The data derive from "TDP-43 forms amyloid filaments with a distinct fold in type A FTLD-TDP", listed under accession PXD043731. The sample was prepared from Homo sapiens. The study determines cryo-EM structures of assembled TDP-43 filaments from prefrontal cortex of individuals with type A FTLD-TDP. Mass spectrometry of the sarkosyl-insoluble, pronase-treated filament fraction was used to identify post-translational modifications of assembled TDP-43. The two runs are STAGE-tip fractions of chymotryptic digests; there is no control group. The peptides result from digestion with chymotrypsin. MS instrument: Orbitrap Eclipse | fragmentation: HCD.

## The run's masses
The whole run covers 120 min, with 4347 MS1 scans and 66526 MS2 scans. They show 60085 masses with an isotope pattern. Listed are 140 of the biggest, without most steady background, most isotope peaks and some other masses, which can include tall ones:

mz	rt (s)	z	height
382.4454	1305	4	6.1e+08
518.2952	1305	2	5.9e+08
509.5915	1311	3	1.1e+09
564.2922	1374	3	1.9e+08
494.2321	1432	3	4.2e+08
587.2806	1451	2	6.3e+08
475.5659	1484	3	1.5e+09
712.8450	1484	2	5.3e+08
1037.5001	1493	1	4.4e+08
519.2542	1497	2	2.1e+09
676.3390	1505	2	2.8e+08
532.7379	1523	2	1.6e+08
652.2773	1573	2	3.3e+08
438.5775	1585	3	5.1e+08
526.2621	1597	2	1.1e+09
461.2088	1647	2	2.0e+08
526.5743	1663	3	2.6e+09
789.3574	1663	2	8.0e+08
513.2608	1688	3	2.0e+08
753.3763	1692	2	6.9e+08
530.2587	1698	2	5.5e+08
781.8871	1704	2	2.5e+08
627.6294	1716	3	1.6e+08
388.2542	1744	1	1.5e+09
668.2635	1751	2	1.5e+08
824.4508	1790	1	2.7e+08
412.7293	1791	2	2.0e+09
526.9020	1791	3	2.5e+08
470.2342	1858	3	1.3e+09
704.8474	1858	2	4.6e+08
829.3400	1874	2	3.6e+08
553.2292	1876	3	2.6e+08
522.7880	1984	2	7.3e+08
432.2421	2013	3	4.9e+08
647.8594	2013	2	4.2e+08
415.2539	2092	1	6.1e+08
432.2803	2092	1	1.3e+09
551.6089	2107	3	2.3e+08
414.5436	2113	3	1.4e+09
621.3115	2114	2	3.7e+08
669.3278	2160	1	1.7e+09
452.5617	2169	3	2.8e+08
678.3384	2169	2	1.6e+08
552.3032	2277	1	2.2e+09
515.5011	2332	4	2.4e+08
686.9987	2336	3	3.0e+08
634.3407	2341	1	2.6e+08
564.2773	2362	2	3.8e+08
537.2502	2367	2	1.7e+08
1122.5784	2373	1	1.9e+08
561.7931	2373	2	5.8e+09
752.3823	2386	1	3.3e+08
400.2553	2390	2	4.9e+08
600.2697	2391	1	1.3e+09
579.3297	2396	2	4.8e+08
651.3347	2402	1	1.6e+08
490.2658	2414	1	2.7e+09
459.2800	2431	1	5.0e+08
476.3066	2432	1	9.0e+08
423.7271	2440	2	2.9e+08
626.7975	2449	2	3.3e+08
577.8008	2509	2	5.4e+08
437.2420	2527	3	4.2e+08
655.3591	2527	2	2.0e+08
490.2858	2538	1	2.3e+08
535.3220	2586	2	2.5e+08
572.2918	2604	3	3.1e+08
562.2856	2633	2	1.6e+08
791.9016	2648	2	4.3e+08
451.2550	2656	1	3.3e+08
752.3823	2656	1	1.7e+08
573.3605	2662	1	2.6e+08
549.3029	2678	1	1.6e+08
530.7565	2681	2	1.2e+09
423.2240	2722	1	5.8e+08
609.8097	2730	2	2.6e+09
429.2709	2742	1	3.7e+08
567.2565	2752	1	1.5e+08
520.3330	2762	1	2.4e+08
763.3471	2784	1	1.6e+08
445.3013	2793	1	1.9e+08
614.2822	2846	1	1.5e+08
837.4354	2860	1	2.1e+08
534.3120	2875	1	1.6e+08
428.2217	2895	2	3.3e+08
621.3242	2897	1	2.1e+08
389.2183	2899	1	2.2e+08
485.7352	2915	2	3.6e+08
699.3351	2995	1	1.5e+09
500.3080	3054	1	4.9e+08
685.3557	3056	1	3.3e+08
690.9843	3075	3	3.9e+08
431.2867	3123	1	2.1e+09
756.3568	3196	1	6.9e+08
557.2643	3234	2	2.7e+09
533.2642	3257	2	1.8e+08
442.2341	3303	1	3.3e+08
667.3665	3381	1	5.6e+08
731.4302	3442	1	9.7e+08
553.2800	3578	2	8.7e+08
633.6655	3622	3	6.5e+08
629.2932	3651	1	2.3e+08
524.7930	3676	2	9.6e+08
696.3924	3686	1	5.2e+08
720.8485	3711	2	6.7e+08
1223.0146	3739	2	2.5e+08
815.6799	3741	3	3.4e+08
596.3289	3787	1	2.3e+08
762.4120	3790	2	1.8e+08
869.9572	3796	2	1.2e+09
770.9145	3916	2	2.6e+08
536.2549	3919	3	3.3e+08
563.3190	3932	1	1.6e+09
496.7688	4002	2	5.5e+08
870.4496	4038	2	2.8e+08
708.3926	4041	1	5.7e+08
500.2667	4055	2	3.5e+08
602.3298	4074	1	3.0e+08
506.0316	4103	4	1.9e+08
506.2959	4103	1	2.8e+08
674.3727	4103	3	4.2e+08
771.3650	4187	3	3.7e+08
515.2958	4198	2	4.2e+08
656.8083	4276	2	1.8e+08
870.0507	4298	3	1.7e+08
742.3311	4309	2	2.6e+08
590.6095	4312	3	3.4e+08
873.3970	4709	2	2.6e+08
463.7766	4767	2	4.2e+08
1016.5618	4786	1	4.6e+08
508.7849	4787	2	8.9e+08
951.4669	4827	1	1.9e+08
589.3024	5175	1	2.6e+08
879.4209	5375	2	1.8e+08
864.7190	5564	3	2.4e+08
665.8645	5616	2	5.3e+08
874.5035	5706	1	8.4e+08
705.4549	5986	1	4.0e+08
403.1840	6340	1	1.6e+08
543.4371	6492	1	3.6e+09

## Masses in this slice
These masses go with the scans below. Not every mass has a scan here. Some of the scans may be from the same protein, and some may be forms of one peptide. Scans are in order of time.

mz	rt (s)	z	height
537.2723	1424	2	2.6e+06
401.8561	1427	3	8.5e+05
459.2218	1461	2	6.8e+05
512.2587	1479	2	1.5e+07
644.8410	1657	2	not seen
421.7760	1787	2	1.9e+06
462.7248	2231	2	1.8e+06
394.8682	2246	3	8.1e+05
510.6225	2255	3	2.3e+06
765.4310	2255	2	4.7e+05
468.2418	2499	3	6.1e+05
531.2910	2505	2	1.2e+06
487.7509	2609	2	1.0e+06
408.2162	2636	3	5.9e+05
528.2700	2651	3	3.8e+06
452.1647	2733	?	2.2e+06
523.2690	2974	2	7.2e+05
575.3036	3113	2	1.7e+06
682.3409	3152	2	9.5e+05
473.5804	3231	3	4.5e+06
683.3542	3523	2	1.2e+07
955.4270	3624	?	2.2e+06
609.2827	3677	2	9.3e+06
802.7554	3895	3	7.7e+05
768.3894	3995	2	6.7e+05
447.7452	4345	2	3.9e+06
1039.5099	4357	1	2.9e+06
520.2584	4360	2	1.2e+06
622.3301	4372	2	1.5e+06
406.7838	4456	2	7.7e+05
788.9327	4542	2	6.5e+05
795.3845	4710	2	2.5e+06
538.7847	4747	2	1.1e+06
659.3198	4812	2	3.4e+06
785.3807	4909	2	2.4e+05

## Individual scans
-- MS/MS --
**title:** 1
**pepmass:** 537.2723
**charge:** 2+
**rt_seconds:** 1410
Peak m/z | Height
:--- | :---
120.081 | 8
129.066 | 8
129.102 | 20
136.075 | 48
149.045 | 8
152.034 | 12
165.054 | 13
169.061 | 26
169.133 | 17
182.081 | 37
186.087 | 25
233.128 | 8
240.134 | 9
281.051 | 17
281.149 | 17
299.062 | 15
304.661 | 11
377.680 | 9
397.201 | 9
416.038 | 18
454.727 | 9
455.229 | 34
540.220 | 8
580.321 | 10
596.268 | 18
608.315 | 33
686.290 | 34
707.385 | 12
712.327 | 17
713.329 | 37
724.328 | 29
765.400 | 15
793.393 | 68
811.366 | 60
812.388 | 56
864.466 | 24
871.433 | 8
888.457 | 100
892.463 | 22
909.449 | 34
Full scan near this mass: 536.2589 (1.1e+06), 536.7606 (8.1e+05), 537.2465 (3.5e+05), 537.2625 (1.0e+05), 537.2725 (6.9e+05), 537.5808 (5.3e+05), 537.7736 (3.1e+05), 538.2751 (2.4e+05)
Annotation: 182.081 -> y1, 281.149 -> y2, 888.457 -> y7, 186.087 -> b2, 793.393 -> b7, 397.201 -> b7++, 892.463 -> b8, 871.433 -> y7-NH3, 169.061 -> b2-NH3, 765.400 -> a7, 864.466 -> a8, 608.315 -> internal PREPQ, 707.385 -> internal PREPQV, 136.075 -> Imm-Y
What it could be:
#1 GQPREPQVY (confidence 70%)
Source protein: Immunoglobulin gamma-1 heavy chain (P0DOX5) (or a close relative), if the peptide is right

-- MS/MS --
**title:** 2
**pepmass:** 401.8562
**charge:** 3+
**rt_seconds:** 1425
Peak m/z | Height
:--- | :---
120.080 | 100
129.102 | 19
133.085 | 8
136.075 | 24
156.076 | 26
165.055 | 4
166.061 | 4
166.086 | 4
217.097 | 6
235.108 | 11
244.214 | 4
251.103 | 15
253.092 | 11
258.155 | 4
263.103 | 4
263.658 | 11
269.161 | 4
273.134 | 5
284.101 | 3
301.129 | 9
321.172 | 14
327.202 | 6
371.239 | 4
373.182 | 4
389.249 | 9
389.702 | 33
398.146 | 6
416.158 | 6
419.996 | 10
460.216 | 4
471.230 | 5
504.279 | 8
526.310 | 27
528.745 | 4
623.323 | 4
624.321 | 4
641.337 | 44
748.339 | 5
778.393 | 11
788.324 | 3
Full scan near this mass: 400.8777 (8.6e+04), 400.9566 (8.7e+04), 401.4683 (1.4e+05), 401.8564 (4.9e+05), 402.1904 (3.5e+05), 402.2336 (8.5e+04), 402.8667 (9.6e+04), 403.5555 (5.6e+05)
Annotation: 156.076 -> y1, 269.161 -> y2, 526.310 -> y4, 263.658 -> y4++, 641.337 -> y5, 321.172 -> y5++, 778.393 -> y6, 389.702 -> y6++, 471.230 -> y7++, 528.745 -> y8++, 263.103 -> b2, 623.323 -> y5-H2O, 235.108 -> a2, 253.092 -> internal HD, 258.155 -> internal TR, 273.134 -> internal YH-CO, 301.129 -> internal YH, 371.239 -> internal TRI, 373.182 -> internal DTR, 416.158 -> internal DYH, 120.080 -> Imm-F, 136.075 -> Imm-Y
What it could be:
#1 FDYHDTRIH (confidence 99%)
Source protein: Septin-8 (SEPTIN8, Q92599)

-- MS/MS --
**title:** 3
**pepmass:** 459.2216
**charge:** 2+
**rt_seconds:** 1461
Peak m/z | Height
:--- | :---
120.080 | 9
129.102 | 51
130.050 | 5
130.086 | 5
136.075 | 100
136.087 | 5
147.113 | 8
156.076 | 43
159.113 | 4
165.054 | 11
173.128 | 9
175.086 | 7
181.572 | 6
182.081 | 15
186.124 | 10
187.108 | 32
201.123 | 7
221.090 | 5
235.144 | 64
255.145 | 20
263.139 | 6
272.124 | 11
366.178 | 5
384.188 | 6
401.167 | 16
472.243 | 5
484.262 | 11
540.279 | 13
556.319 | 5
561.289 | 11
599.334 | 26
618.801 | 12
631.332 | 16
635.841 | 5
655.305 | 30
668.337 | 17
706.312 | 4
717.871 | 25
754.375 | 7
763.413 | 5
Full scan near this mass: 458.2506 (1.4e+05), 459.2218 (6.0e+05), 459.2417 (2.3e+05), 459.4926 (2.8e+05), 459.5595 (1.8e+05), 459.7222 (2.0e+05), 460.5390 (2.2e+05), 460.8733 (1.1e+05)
Annotation: 156.076 -> y1, 255.145 -> y2, 384.188 -> y3, 540.279 -> y5, 655.305 -> y6, 754.375 -> y7, 263.139 -> b2, 366.178 -> y3-H2O, 235.144 -> a2, 272.124 -> internal VDG, 401.167 -> internal DGVE, 136.075 -> Imm-Y
What it could be:
#1 YVDGVEVH (confidence 99%)
Source protein: Immunoglobulin gamma-1 heavy chain (P0DOX5) (or a close relative)

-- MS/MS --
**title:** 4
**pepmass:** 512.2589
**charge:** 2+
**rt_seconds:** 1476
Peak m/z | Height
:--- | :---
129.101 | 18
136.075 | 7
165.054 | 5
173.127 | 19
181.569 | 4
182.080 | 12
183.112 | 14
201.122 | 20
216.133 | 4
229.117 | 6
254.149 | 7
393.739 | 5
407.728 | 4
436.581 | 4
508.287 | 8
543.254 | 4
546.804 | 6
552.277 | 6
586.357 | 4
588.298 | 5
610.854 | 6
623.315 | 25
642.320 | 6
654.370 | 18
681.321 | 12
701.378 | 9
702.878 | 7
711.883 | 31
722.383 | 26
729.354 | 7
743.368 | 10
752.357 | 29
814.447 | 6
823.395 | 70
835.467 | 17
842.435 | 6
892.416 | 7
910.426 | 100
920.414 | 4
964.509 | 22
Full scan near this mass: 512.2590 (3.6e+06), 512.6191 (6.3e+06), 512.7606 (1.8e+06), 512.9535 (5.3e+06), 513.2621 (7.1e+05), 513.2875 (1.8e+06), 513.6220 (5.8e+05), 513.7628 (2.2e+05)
Annotation: 182.080 -> y1, 552.277 -> y4, 681.321 -> y5, 752.357 -> y6, 823.395 -> y7, 910.426 -> y8, 201.122 -> b2, 743.368 -> b7, 842.435 -> b8, 892.416 -> y8-H2O, 183.112 -> b2-H2O, 254.149 -> b3-H2O, 173.127 -> a2, 136.075 -> Imm-Y
What it could be:
#1 ISAAERDVY (confidence 99%)
Source protein: Proteasome subunit beta type-1 (PSMB1, P20618)

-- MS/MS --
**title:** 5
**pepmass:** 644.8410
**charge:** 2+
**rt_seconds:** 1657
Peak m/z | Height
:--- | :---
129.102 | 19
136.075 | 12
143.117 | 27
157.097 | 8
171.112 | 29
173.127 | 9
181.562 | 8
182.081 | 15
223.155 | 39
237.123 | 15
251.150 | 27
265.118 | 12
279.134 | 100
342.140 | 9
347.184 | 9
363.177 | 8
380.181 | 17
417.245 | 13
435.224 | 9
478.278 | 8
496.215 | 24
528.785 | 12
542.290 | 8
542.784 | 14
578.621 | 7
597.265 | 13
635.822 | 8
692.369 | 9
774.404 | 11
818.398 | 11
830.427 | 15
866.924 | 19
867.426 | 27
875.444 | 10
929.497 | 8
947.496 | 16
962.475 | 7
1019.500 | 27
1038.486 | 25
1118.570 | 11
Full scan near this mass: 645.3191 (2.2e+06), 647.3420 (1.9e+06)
Annotation: 417.245 -> y4, 774.404 -> y7, 875.444 -> y8, 962.475 -> y9, 1019.500 -> y10, 1118.570 -> y11, 171.112 -> b2, 143.117 -> a2
What it could be:
#1 AVVGSTEEVKVGN (confidence 99%)
Source protein: Septin-8 (SEPTIN8, Q92599)

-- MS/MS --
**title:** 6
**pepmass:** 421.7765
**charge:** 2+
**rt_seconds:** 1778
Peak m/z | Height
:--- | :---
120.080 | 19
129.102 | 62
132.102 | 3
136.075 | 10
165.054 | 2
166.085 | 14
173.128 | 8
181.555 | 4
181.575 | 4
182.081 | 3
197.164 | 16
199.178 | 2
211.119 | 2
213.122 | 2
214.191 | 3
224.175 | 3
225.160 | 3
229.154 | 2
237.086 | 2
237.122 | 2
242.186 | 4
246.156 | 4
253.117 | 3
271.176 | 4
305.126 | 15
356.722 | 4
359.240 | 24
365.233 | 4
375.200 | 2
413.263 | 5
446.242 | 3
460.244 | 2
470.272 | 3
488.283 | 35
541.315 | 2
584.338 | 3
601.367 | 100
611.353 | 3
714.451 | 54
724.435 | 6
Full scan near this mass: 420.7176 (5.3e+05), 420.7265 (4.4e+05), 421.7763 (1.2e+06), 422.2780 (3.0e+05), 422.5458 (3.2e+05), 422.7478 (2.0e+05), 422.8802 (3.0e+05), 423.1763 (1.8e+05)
Annotation: 132.102 -> y1, 359.240 -> y3, 488.283 -> y4, 601.367 -> y5, 714.451 -> y6, 242.186 -> b2, 271.176 -> y2-NH3, 470.272 -> y4-H2O, 584.338 -> y5-NH3, 224.175 -> b2-H2O, 225.160 -> b2-NH3, 214.191 -> a2, 413.263 -> p-NH3++
What it could be:
#1 KIIEARL (confidence 95%)
Source protein: Proteasome subunit beta type-1 (PSMB1, P20618)

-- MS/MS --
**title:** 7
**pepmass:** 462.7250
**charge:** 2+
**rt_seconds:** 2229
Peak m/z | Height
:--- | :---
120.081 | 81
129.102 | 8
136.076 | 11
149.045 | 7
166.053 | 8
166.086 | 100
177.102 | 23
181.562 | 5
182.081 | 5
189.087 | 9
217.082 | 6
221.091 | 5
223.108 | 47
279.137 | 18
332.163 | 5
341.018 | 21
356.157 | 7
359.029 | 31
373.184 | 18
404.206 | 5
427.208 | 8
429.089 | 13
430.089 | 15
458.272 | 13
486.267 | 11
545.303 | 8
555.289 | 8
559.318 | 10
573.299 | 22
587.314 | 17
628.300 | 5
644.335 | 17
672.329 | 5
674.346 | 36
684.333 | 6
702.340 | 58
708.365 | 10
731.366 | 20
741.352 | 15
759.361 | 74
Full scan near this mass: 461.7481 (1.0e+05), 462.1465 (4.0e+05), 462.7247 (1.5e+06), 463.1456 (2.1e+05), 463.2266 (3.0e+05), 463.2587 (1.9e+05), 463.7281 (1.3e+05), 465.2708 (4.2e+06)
Annotation: 166.086 -> y1, 223.108 -> y2, 708.365 -> y6, 217.082 -> b2, 373.184 -> b3, 486.267 -> b4, 573.299 -> b5, 702.340 -> b6, 759.361 -> b7, 356.157 -> b3-NH3, 555.289 -> b5-H2O, 684.333 -> b6-H2O, 741.352 -> b7-H2O, 189.087 -> a2, 458.272 -> a4, 545.303 -> a5, 674.346 -> a6, 731.366 -> a7, 120.081 -> Imm-F
What it could be:
#1 DTRLSEGF (confidence 99%)
Source protein: Proteasome subunit beta type-1 (PSMB1, P20618)

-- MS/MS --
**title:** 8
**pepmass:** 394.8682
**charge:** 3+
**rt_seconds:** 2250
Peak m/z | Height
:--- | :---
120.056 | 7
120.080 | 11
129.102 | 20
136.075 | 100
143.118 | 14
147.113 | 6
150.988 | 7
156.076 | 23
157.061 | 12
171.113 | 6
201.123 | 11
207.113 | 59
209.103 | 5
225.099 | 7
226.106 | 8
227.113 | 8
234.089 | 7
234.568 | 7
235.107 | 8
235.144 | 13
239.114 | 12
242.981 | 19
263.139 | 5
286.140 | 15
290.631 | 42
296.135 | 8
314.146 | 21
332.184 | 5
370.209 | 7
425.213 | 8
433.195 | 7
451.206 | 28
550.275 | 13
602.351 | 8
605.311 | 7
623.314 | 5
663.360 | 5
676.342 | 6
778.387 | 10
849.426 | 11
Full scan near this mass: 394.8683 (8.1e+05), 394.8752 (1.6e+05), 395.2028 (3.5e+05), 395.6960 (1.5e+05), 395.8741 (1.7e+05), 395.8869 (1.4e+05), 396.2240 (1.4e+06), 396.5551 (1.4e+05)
Annotation: 156.076 -> y1, 227.113 -> y2, 314.146 -> y3, 451.206 -> y4, 226.106 -> y4++, 550.275 -> y5, 663.360 -> y6, 332.184 -> y6++, 778.387 -> y7, 849.426 -> y8, 425.213 -> y8++, 235.107 -> b2, 209.103 -> y2-H2O, 296.135 -> y3-H2O, 433.195 -> y4-H2O, 207.113 -> a2, 143.118 -> internal VA-CO, 171.113 -> internal VA, 225.099 -> internal HS, 235.144 -> internal YV-CO, 263.139 -> internal YV, 286.140 -> internal VAD, 136.075 -> Imm-Y
What it could be:
#1 AYVADLVHSAH (confidence 99%)
Source protein: Myeloid-associated differentiation marker (MYADM, Q96S97)

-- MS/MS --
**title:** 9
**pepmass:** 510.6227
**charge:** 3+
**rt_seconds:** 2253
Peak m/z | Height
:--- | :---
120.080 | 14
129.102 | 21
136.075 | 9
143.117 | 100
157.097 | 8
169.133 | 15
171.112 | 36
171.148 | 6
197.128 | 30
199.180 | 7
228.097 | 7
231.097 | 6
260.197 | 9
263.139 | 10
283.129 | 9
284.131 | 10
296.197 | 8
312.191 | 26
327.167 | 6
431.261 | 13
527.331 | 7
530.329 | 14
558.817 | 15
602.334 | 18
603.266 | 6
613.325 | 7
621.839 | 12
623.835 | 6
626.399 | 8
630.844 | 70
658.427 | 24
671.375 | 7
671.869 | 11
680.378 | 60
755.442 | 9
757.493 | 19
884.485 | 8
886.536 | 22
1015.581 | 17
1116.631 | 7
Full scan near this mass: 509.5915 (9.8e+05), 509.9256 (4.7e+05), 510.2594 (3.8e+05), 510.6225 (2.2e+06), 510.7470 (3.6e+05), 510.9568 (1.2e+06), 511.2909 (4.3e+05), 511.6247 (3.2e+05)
Against scan 5, this peptide measures about 241.18 Da heavier. Recurring here: that scan's b2. Shifted by that mass: scan 5's y4 to 658.427 (y6 here), y7 to 1015.581 (y9 here), y8 to 1116.631 (y10 here).
Annotation: 260.197 -> y2, 431.261 -> y4, 530.329 -> y5, 658.427 -> y6, 757.493 -> y7, 886.536 -> y8, 1015.581 -> y9, 1116.631 -> y10, 558.817 -> y10++, 602.334 -> y11++, 630.844 -> y12++, 680.378 -> y13++, 171.112 -> b2, 621.839 -> y12-H2O++, 671.375 -> y13-H2O++, 671.869 -> y13-NH3++, 143.117 -> a2, 129.102 -> internal VG-CO, 157.097 -> internal VG, 231.097 -> internal TE
What it could be:
#1 AVVGSTEEVKVGNKL (confidence 99%)
Source protein: Septin-8 (SEPTIN8, Q92599)

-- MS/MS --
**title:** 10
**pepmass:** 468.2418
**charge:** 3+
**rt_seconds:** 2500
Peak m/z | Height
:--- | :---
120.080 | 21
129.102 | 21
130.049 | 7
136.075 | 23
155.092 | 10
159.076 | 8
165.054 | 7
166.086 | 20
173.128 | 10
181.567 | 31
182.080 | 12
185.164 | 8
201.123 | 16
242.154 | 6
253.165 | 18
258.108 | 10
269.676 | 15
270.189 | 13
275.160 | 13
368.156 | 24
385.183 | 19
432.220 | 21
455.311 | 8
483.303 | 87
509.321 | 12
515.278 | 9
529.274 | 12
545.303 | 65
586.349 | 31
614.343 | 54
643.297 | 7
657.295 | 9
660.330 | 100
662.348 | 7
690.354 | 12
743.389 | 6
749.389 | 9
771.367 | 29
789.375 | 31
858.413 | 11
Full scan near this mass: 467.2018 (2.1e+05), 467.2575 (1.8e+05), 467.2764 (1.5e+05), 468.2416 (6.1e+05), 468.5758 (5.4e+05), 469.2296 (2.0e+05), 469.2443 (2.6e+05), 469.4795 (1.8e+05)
Annotation: 432.220 -> y3, 545.303 -> y4, 660.330 -> y5, 789.375 -> y6, 270.189 -> b2, 483.303 -> b4, 242.154 -> b4++, 614.343 -> b5, 743.389 -> b6, 858.413 -> b7, 130.049 -> y1-NH3, 258.108 -> y2-H2O, 643.297 -> y5-NH3, 771.367 -> y6-H2O, 253.165 -> b2-NH3, 455.311 -> a4, 586.349 -> a5
What it could be:
#1 IRVNMEDLREQ (confidence 99%)
Source protein: Septin-8 (SEPTIN8, Q92599) (or a close relative)

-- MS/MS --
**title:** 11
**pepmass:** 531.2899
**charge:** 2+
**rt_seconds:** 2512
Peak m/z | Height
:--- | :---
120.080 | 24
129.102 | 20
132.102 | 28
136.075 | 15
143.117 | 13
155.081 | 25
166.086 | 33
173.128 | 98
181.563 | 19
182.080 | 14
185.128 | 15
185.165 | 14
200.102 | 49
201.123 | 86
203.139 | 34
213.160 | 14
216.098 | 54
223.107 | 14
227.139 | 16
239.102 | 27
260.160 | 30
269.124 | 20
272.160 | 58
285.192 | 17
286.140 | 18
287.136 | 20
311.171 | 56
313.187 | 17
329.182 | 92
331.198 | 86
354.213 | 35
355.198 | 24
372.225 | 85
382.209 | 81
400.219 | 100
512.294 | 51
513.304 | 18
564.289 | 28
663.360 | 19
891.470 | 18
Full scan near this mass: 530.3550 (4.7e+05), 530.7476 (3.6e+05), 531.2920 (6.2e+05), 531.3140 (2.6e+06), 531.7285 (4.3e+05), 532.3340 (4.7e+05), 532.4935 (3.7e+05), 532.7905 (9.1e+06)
Annotation: 132.102 -> y1, 564.289 -> y5, 663.360 -> y6, 891.470 -> y8, 286.140 -> b3, 143.117 -> a2
What it could be:
#1 VADLVHSAHL (confidence 85%)
Source protein: Myeloid-associated differentiation marker (MYADM, Q96S97)

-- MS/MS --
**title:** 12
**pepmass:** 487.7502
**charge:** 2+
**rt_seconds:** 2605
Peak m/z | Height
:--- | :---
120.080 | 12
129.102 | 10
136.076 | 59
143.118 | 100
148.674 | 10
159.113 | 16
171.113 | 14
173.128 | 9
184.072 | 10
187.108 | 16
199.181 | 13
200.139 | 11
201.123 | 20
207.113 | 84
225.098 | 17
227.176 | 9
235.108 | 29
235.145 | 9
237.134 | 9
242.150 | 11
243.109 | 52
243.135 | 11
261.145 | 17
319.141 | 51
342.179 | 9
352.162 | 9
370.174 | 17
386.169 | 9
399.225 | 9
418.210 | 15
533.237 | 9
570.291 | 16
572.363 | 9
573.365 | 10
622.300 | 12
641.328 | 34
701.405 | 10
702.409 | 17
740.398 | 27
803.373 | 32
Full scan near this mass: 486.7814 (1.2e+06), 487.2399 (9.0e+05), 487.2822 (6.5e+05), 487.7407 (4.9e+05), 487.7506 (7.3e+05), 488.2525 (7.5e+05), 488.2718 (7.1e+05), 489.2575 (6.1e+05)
Against scan 8, this peptide measures about 208.10 Da lighter. The peaks in common include that scan's b2. Shifted by that mass: scan 8's y4 to 243.109 (y2 here), y5 to 342.179 (y3 here), y7 to 570.291 (y5 here), y8 to 641.328 (y6 here).
Annotation: 243.109 -> y2, 342.179 -> y3, 570.291 -> y5, 641.328 -> y6, 740.398 -> y7, 235.108 -> b2, 225.098 -> y2-H2O, 207.113 -> a2, 399.225 -> internal VADL, 136.076 -> Imm-Y
What it could be:
#1 AYVADLVHS (confidence 99%)
Source protein: Myeloid-associated differentiation marker (MYADM, Q96S97)

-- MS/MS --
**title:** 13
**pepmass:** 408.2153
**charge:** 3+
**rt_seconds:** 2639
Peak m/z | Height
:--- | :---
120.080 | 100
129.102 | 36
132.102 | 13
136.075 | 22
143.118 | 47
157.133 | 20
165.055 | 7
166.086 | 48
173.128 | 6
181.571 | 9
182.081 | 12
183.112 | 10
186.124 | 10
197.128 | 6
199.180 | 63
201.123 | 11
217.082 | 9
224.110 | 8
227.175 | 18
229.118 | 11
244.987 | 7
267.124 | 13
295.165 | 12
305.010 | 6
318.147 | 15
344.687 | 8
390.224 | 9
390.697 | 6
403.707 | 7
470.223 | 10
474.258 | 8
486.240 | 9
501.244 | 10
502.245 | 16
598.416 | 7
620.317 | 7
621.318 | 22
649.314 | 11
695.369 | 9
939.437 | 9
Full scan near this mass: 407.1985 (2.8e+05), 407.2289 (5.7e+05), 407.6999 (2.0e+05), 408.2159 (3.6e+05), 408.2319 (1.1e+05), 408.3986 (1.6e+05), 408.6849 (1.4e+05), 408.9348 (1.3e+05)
Annotation: 166.086 -> y1, 695.369 -> y6, 939.437 -> y8, 470.223 -> y8++, 403.707 -> y7-H2O++, 143.118 -> a2, 120.080 -> Imm-F
What it could be:
#1 GLLDEDGKKTF (confidence 90%)
Source protein: Complement C4-A (C4A, P0C0L4) (or a close relative)

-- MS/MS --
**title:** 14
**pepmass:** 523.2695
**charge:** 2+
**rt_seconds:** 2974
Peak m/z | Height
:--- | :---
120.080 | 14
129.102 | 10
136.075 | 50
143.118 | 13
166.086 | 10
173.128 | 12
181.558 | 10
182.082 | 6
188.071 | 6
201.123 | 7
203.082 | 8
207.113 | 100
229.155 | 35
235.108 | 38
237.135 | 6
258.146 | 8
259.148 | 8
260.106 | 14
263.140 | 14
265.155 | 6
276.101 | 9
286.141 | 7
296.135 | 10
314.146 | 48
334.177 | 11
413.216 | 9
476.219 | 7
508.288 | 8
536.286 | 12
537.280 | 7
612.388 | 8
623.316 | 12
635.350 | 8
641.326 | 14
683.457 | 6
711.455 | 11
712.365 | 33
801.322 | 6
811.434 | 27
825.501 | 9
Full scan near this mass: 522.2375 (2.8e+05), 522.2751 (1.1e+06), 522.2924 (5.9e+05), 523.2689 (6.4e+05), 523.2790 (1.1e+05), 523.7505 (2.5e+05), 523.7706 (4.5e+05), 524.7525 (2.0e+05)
Relative to scan 12, the neutral mass is about 71.04 Da heavier. The peaks in common include that scan's b2. Moved by the same mass: that scan's y2 to 314.146 (y3 here), y3 to 413.216 (y4 here), y5 to 641.326 (y6 here), y6 to 712.365 (y7 here), y7 to 811.434 (y8 here).
Annotation: 314.146 -> y3, 413.216 -> y4, 641.326 -> y6, 712.365 -> y7, 811.434 -> y8, 235.108 -> b2, 334.177 -> b3, 296.135 -> y3-H2O, 508.288 -> y5-H2O, 623.316 -> y6-H2O, 207.113 -> a2, 237.135 -> internal VH, 263.140 -> internal YV, 286.141 -> internal VAD, 136.075 -> Imm-Y
What it could be:
#1 AYVADLVHSA (confidence 99%)
Source protein: Myeloid-associated differentiation marker (MYADM, Q96S97)

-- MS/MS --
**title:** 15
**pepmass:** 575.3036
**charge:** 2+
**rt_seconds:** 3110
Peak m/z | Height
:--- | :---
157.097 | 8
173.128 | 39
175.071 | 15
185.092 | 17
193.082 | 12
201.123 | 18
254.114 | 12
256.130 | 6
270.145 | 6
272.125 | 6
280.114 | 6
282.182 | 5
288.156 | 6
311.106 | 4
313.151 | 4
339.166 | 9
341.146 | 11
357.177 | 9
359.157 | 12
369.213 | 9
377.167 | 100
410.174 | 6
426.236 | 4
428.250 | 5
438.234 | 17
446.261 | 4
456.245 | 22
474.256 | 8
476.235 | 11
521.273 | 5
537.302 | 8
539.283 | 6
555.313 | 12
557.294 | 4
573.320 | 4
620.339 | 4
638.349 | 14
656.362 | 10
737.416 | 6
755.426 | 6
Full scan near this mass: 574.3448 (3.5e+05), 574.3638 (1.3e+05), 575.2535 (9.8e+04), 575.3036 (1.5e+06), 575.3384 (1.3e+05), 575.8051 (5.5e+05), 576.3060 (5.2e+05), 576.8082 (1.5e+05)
Annotation: 193.082 -> y2, 280.114 -> y3, 377.167 -> y4, 476.235 -> y5, 201.123 -> b2, 288.156 -> b3, 474.256 -> b5, 573.320 -> b6, 175.071 -> y2-H2O, 359.157 -> y4-H2O, 270.145 -> b3-H2O, 357.177 -> b4-H2O, 456.245 -> b5-H2O, 555.313 -> b6-H2O, 656.362 -> b7-H2O, 755.426 -> b8-H2O, 173.128 -> a2, 446.261 -> a5, 157.097 -> internal PS-CO, 185.092 -> internal PS, 254.114 -> internal PSS-H2O, 272.125 -> internal PSS
What it could be:
#1 SLSSVVTVPSSS (confidence 99%)
Source protein: Immunoglobulin gamma-1 heavy chain (P0DOX5) (or a close relative)

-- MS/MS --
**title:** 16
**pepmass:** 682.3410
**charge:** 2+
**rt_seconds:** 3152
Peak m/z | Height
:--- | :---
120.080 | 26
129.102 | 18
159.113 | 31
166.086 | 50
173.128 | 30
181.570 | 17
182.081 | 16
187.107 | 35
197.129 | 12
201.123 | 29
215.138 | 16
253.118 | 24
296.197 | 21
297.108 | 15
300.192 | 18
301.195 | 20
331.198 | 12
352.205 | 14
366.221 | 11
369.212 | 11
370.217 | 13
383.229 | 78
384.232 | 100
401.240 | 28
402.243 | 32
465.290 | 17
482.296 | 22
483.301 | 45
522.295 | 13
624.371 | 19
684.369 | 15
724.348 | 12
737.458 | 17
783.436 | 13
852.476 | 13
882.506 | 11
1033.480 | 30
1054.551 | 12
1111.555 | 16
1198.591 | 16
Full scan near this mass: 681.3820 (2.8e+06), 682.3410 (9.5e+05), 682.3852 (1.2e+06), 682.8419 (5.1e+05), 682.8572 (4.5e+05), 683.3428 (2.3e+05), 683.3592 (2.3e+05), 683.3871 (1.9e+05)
Annotation: 166.086 -> y1, 253.118 -> y2, 1033.480 -> y10, 331.198 -> b3, 624.371 -> b6, 737.458 -> b7, 852.476 -> b8, 1054.551 -> b10, 1111.555 -> b11, 1198.591 -> b12, 522.295 -> internal PPVLD, 120.080 -> Imm-F
What it could be:
#1 KTTPPVLDSDGSF (confidence 99%)
Source protein: Immunoglobulin gamma-1 heavy chain (P0DOX5) (or a close relative)

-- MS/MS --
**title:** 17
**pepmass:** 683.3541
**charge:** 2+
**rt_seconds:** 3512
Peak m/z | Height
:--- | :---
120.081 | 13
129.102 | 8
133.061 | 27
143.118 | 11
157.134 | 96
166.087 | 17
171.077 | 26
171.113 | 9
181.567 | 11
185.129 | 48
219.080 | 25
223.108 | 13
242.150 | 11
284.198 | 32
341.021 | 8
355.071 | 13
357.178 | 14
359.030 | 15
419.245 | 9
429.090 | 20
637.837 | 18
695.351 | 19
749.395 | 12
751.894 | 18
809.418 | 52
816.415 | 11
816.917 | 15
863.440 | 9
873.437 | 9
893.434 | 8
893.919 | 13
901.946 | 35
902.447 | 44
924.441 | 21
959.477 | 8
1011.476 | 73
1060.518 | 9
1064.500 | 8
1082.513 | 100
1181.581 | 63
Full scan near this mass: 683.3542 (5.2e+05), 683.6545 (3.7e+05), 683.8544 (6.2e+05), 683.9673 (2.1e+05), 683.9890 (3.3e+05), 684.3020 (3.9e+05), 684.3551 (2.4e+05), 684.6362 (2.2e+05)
Annotation: 166.087 -> y1, 223.108 -> y2, 809.418 -> y7, 924.441 -> y8, 1011.476 -> y9, 1082.513 -> y10, 1181.581 -> y11, 185.129 -> b2, 284.198 -> b3, 1064.500 -> y10-H2O, 157.134 -> a2, 143.118 -> internal VA-CO, 171.113 -> internal VA, 120.081 -> Imm-F
What it could be:
#1 AIVASDTRLSEGF (confidence 99%)
Source protein: Proteasome subunit beta type-1 (PSMB1, P20618)

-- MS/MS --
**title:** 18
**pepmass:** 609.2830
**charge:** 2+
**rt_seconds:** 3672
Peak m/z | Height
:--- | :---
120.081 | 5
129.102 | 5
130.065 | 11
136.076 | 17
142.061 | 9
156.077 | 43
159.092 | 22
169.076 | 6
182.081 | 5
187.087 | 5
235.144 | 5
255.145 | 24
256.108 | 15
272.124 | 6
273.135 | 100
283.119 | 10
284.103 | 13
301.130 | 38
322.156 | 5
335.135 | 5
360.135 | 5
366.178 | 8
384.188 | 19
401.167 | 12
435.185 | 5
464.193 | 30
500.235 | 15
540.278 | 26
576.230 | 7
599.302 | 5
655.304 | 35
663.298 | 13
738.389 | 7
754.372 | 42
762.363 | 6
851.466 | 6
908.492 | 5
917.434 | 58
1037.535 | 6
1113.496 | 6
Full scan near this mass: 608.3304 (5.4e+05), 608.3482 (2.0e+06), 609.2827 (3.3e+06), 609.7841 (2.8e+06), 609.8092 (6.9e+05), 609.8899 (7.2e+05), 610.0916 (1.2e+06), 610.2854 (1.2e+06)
Relative to scan 3, this peptide measures about 300.12 Da heavier. The peaks in common include scan 3's y1, y2, y3, y5, y6 and y7.
Annotation: 156.077 -> y1, 255.145 -> y2, 384.188 -> y3, 540.278 -> y5, 655.304 -> y6, 754.372 -> y7, 917.434 -> y8, 301.130 -> b2, 464.193 -> b3, 366.178 -> y3-H2O, 283.119 -> b2-H2O, 284.103 -> b2-NH3, 273.135 -> a2, 272.124 -> internal VDG, 401.167 -> internal DGVE, 435.185 -> internal YVDG, 136.076 -> Imm-Y, 159.092 -> Imm-W
What it could be:
#1 NWYVDGVEVH (confidence 99%)
Source protein: Immunoglobulin gamma-1 heavy chain (P0DOX5) (or a close relative)

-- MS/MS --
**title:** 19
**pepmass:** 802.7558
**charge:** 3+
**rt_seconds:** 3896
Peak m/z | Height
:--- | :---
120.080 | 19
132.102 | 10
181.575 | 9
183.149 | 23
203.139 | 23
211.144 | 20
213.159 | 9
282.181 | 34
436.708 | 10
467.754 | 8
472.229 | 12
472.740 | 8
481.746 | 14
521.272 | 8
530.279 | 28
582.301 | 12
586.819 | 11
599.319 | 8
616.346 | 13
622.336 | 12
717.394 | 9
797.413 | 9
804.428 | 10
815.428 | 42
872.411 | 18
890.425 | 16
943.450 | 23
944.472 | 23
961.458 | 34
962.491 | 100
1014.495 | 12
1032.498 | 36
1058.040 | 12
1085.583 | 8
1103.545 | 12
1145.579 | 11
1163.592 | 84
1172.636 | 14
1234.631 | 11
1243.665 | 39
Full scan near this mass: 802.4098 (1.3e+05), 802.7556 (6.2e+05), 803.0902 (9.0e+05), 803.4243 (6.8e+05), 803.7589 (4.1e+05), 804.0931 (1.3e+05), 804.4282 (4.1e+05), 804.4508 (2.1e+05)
Annotation: 132.102 -> y1, 203.139 -> y2, 1163.592 -> y13, 582.301 -> y13++, 1234.631 -> y14, 815.428 -> b9, 962.491 -> b10, 481.746 -> b10++, 530.279 -> b11++, 1172.636 -> b12, 586.819 -> b12++, 1243.665 -> b13, 622.336 -> b13++, 1145.579 -> y13-H2O, 797.413 -> b9-H2O, 944.472 -> b10-H2O, 472.740 -> b10-H2O++, 521.272 -> b11-H2O++, 1058.040 -> b23-H2O++, 183.149 -> internal PL-CO, 211.144 -> internal PL, 282.181 -> internal PLA, 120.080 -> Imm-F
What it could be:
#1 SASTKGPSVFPLAPSSKSTSGGTAAL (confidence 90%)
Source protein: Immunoglobulin gamma-1 heavy chain (P0DOX5)

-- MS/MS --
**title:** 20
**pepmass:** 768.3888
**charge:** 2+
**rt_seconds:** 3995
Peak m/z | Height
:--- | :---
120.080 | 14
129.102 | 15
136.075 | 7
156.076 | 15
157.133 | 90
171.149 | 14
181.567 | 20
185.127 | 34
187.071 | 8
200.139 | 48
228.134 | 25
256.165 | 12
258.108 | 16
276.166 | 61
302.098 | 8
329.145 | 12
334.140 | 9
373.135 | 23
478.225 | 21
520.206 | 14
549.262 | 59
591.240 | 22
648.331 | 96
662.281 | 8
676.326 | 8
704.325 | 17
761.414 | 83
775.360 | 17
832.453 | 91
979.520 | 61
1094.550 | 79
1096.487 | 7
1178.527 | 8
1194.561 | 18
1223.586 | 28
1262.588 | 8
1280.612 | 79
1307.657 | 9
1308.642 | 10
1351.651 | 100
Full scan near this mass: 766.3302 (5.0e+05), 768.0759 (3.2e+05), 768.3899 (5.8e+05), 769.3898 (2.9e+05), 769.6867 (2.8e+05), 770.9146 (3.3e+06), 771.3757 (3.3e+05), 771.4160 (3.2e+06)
Annotation: 276.166 -> y2, 478.225 -> y4, 549.262 -> y5, 648.331 -> y6, 761.414 -> y7, 832.453 -> y8, 979.520 -> y9, 1094.550 -> y10, 1223.586 -> y11, 1280.612 -> y12, 1351.651 -> y13, 676.326 -> y13++, 185.127 -> b2, 256.165 -> b3, 704.325 -> b7, 775.360 -> b8, 1262.588 -> y12-H2O, 157.133 -> a2, 187.071 -> internal GE, 258.108 -> internal AGE, 302.098 -> internal GED, 334.140 -> internal DFA, 373.135 -> internal AGED, 120.080 -> Imm-F
What it could be:
#1 AIAGEDFAIVASDTR (confidence 99%)
Source protein: Proteasome subunit beta type-1 (PSMB1, P20618)

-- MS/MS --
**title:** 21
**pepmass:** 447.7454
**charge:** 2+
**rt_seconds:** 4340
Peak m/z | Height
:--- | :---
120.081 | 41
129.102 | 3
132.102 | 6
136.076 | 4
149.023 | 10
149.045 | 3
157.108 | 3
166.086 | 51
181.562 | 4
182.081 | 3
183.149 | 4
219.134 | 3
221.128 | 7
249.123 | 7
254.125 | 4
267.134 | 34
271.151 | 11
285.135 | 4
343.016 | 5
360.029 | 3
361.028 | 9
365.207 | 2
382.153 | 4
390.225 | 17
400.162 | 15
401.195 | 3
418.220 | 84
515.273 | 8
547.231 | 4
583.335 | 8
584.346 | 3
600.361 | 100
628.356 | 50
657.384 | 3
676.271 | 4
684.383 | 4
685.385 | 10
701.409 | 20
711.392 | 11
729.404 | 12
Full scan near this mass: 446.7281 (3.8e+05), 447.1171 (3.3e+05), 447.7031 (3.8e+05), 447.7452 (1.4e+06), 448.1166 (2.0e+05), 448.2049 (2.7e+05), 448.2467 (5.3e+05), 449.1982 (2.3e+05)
Annotation: 166.086 -> y1, 267.134 -> y2, 271.151 -> b2, 418.220 -> b3, 515.273 -> b4, 628.356 -> b5, 729.404 -> b6, 365.207 -> b6++, 249.123 -> y2-H2O, 254.125 -> b2-NH3, 401.195 -> b3-NH3, 711.392 -> b6-H2O, 390.225 -> a3, 600.361 -> a5, 701.409 -> a6, 120.081 -> Imm-F
What it could be:
#1 RNFPITF (confidence 98%)
Source protein: Myeloid-associated differentiation marker (MYADM, Q96S97)

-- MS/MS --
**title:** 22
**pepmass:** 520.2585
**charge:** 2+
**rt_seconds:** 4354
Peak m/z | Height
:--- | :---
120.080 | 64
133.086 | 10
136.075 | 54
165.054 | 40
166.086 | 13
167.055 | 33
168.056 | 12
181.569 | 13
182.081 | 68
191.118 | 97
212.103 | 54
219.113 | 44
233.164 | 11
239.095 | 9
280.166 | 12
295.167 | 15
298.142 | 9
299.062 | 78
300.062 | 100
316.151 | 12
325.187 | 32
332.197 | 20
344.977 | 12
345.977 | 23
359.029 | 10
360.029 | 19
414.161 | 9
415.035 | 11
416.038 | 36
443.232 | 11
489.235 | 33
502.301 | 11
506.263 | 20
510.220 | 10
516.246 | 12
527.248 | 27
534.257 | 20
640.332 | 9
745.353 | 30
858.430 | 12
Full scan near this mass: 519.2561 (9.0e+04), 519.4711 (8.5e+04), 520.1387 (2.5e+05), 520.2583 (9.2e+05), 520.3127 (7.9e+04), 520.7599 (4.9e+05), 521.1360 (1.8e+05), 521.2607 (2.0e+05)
Annotation: 182.081 -> y1, 295.167 -> y2, 506.263 -> y4, 219.113 -> b2, 332.197 -> b3, 534.257 -> b5, 745.353 -> b7, 858.430 -> b8, 489.235 -> y4-NH3, 516.246 -> b5-H2O, 191.118 -> a2, 212.103 -> internal PN, 298.142 -> internal ISD-H2O, 316.151 -> internal ISD, 325.187 -> internal PNL, 414.161 -> internal SDPN, 120.080 -> Imm-F, 136.075 -> Imm-Y
What it could be:
#1 AFISDPNLY (confidence 99%)
Source protein: Myeloid-associated differentiation marker (MYADM, Q96S97)

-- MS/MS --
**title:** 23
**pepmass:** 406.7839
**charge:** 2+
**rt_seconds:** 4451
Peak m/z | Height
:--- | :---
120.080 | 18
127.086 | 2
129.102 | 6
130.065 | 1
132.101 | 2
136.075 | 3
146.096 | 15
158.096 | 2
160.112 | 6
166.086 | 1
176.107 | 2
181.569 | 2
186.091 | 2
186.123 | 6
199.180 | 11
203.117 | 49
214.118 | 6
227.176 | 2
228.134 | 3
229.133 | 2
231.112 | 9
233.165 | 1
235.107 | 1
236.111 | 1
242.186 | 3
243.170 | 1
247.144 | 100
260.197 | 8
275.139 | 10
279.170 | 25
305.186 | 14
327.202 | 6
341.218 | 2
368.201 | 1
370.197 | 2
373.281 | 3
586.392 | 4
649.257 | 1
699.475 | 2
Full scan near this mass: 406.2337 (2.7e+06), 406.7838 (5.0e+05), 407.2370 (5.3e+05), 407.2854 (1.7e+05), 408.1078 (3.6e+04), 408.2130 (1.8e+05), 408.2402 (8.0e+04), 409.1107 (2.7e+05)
Annotation: 132.101 -> y1, 260.197 -> y2, 373.281 -> y3, 586.392 -> y5, 699.475 -> y6, 227.176 -> b2, 341.218 -> b3, 242.186 -> y2-H2O, 243.170 -> y2-NH3, 199.180 -> a2
What it could be:
#1 IINVIKL (confidence 40%)
#2 LINVLKI (confidence 40%)
#3 ILNVLIK (confidence 5%)
Source protein: Prenylcysteine oxidase 1 (PCYOX1, Q9UHG3) (or a close relative), if the peptide is right

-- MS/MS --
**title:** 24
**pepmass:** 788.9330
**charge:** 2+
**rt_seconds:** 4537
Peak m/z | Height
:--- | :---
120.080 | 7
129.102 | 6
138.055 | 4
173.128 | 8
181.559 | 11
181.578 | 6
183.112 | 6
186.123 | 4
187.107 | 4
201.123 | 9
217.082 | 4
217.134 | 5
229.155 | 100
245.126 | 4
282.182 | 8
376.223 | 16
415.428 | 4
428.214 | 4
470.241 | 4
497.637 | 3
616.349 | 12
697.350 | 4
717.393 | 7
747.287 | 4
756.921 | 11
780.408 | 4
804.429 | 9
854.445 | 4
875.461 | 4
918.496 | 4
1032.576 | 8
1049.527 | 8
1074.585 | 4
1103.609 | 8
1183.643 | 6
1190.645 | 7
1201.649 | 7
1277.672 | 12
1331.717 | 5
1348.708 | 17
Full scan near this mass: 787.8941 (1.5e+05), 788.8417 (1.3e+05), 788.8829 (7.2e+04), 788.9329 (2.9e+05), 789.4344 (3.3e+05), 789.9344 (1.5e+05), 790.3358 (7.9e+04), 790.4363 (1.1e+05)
Annotation: 229.155 -> y2, 376.223 -> y3, 1032.576 -> y10, 1103.609 -> y11, 1190.645 -> y12, 1277.672 -> y13, 201.123 -> b2, 918.496 -> b10, 1201.649 -> b13, 1348.708 -> b14, 183.112 -> b2-H2O, 282.182 -> b3-H2O, 1183.643 -> b13-H2O, 173.128 -> a2, 186.123 -> internal KG, 187.107 -> internal VS, 120.080 -> Imm-F
What it could be:
#1 VTVSSASTKGPSVFPL (confidence 99%)
Source protein: Immunoglobulin gamma-1 heavy chain (P0DOX5)

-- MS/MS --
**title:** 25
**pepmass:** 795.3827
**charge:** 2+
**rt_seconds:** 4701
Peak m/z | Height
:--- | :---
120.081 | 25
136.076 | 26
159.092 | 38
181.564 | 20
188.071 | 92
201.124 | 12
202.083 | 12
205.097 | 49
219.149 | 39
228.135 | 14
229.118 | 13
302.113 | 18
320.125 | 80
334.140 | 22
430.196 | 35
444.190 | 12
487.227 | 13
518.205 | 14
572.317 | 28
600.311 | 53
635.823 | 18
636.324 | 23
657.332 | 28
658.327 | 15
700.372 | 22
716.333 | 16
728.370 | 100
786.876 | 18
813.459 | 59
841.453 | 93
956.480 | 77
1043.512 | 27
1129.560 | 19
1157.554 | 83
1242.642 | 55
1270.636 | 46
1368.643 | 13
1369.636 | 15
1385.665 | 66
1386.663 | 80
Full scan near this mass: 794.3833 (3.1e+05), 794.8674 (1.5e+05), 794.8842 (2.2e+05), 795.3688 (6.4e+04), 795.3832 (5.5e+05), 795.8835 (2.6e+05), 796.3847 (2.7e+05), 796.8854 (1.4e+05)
Annotation: 205.097 -> y1, 320.125 -> y2, 487.227 -> b5, 600.311 -> b6, 657.332 -> b7, 728.370 -> b8, 841.453 -> b9, 956.480 -> b10, 1043.512 -> b11, 1157.554 -> b12, 1270.636 -> b13, 635.823 -> b13++, 1385.665 -> b14, 302.113 -> y2-H2O, 1368.643 -> b14-NH3, 572.317 -> a6, 700.372 -> a8, 813.459 -> a9, 1129.560 -> a12, 1242.642 -> a13, 201.124 -> internal ID-CO, 202.083 -> internal SN, 228.135 -> internal NL, 229.118 -> internal ID, 430.196 -> internal IDSN, 159.092 -> Imm-W, 636.324 -> b13++ M+1, 1369.636 -> b14-NH3 M+1, 1386.663 -> b14 M+1
What it could be:
#1 REGSGIGAIDSNLDW (confidence 99%)
Source protein: Citrate synthase, mitochondrial (CS, O75390)

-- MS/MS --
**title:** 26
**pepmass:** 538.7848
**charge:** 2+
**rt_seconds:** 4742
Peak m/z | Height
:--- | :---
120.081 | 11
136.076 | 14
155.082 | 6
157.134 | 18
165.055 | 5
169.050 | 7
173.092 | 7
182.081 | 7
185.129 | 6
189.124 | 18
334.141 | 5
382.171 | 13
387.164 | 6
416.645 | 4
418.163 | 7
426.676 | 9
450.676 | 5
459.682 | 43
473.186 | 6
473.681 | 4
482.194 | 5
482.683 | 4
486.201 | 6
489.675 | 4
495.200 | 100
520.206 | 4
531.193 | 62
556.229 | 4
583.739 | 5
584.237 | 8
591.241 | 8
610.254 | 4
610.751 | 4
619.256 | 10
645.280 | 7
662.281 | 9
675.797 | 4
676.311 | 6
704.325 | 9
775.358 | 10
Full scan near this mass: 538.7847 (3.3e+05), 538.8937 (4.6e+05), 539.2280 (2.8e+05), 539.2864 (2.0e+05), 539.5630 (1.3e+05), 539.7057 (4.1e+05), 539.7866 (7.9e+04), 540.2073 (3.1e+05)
Against scan 20, the neutral mass is about 459.21 Da lighter. Shared peaks include scan 20's b2, b7 and b8. Shifted by that mass: that scan's y6 to 189.124 (y2 here).
Annotation: 189.124 -> y2, 185.129 -> b2, 704.325 -> b7, 775.358 -> b8, 157.134 -> a2, 120.081 -> Imm-F
What it could be:
#1 AIAGEDFAIVA (confidence 80%)
Source protein: Proteasome subunit beta type-1 (PSMB1, P20618), if the peptide is right

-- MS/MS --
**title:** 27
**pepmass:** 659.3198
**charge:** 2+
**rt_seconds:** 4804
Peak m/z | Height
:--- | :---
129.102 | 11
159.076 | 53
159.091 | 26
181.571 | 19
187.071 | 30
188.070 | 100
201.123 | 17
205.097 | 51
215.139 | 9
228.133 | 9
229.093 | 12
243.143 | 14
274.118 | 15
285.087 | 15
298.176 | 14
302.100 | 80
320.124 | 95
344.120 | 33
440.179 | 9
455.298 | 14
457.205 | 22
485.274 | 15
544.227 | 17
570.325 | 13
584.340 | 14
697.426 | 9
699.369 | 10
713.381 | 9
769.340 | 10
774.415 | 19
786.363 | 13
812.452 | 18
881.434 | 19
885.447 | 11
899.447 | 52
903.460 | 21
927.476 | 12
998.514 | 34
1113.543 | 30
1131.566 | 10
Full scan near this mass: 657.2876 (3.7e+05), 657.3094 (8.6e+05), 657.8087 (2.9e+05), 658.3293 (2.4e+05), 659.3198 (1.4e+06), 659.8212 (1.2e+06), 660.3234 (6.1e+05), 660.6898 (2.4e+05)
Annotation: 205.097 -> y1, 320.124 -> y2, 774.415 -> y6, 903.460 -> y7, 1131.566 -> y9, 187.071 -> b2, 302.100 -> b3, 544.227 -> b5, 786.363 -> b7, 899.447 -> b8, 998.514 -> b9, 1113.543 -> b10, 885.447 -> y7-H2O, 769.340 -> b7-NH3, 881.434 -> b8-H2O, 159.076 -> a2, 455.298 -> internal NKLV, 485.274 -> internal LENK, 159.091 -> Imm-W
What it could be:
#1 DADLENKLVDW (confidence 99%)
Source protein: Transgelin-3 (TAGLN3, Q9UI15)

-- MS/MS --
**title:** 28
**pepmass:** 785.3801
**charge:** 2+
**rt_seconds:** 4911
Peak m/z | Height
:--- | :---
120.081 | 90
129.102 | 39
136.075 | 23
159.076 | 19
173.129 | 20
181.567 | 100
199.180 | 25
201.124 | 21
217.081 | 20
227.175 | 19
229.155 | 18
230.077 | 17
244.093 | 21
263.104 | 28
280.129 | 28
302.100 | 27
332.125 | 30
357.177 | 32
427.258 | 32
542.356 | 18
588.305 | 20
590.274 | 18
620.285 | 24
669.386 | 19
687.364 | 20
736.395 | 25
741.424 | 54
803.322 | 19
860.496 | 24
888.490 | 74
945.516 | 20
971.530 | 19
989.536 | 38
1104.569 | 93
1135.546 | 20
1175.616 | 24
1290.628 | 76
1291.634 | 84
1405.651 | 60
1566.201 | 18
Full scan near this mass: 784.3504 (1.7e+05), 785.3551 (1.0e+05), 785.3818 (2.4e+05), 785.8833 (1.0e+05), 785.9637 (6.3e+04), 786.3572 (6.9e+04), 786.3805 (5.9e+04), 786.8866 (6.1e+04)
Annotation: 280.129 -> y2, 159.076 -> b2, 741.424 -> b7, 888.490 -> b8, 989.536 -> b9, 1104.569 -> b10, 1175.616 -> b11, 588.305 -> b11++, 1290.628 -> b12, 263.104 -> y2-NH3, 971.530 -> b9-H2O, 860.496 -> a8, 199.180 -> internal IL-CO, 217.081 -> internal TD, 227.175 -> internal IL, 230.077 -> internal DN, 302.100 -> internal DAD, 120.081 -> Imm-F, 1291.634 -> b12 M+1
What it could be:
#1 TGILREAFTDADNF (confidence 99%)
Source protein: Phospholipid scramblase 1 (PLSCR1, O15162)

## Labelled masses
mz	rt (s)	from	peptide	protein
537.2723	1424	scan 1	GQPREPQVY (uncertain)	Immunoglobulin gamma-1 heavy chain (P0DOX5) (or a close relative), if the peptide is right
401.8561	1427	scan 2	FDYHDTRIH	SEPTIN8
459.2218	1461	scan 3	YVDGVEVH	Immunoglobulin gamma-1 heavy chain (P0DOX5) (or a close relative)
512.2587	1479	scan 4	ISAAERDVY	PSMB1
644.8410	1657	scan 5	AVVGSTEEVKVGN	SEPTIN8
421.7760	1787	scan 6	KIIEARL	PSMB1
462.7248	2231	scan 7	DTRLSEGF	PSMB1
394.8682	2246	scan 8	AYVADLVHSAH	MYADM
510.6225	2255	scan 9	AVVGSTEEVKVGNKL	SEPTIN8
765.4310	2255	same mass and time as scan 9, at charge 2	AVVGSTEEVKVGNKL	SEPTIN8
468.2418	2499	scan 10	IRVNMEDLREQ	SEPTIN8 (or a close relative)
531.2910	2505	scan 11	VADLVHSAHL	MYADM
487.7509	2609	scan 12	AYVADLVHS	MYADM
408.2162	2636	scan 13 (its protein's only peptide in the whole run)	GLLDEDGKKTF	C4A (or a close relative) (rests on one peptide)
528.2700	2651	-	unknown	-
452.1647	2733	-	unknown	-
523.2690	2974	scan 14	AYVADLVHSA	MYADM
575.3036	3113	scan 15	SLSSVVTVPSSS	Immunoglobulin gamma-1 heavy chain (P0DOX5) (or a close relative)
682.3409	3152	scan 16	KTTPPVLDSDGSF	Immunoglobulin gamma-1 heavy chain (P0DOX5) (or a close relative)
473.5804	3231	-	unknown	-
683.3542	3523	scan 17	AIVASDTRLSEGF	PSMB1
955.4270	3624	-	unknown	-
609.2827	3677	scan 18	NWYVDGVEVH	Immunoglobulin gamma-1 heavy chain (P0DOX5) (or a close relative)
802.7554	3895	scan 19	SASTKGPSVFPLAPSSKSTSGGTAAL	Immunoglobulin gamma-1 heavy chain (P0DOX5)
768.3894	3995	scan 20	AIAGEDFAIVASDTR	PSMB1
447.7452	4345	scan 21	RNFPITF	MYADM
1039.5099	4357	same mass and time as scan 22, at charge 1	AFISDPNLY	MYADM
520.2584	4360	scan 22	AFISDPNLY	MYADM
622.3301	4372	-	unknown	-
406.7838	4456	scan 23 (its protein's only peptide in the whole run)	IINVIKL (only a guess)	PCYOX1 (or a close relative), if the peptide is right (rests on one peptide)
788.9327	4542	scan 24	VTVSSASTKGPSVFPL	Immunoglobulin gamma-1 heavy chain (P0DOX5)
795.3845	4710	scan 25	REGSGIGAIDSNLDW	CS
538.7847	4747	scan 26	AIAGEDFAIVA (uncertain)	PSMB1, if the peptide is right
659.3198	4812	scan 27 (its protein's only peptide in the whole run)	DADLENKLVDW	TAGLN3 (rests on one peptide)
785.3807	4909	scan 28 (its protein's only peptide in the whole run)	TGILREAFTDADNF	PLSCR1 (rests on one peptide)

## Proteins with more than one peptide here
- Scans 2, 5, 9 and 10: 4 peptides of Septin-8 (SEPTIN8, Q92599). These scans cover residues 143-151, 238-252 and 281-291 of its 483 residues. 1 of the peptides could also come from a close relative.
- Scans 3, 15, 16, 18, 19 and 24: 6 peptides of Immunoglobulin gamma-1 heavy chain (P0DOX5). These scans cover residues 115-144, 183-194, 278-287 and 394-406 of its 449 residues. 4 of the peptides could also come from a close relative. Scan 1 may belong here too.
- Scans 4, 6, 7, 17 and 20: 5 peptides of Proteasome subunit beta type-1 (PSMB1, P20618). These scans cover residues 42-61, 94-100 and 208-216 of its 241 residues. Scan 26 may belong here too.
- Scans 8, 11, 12, 14, 21 and 22: 6 peptides of Myeloid-associated differentiation marker (MYADM, Q96S97). These scans cover residues 99-105, 189-197 and 306-317 of its 322 residues.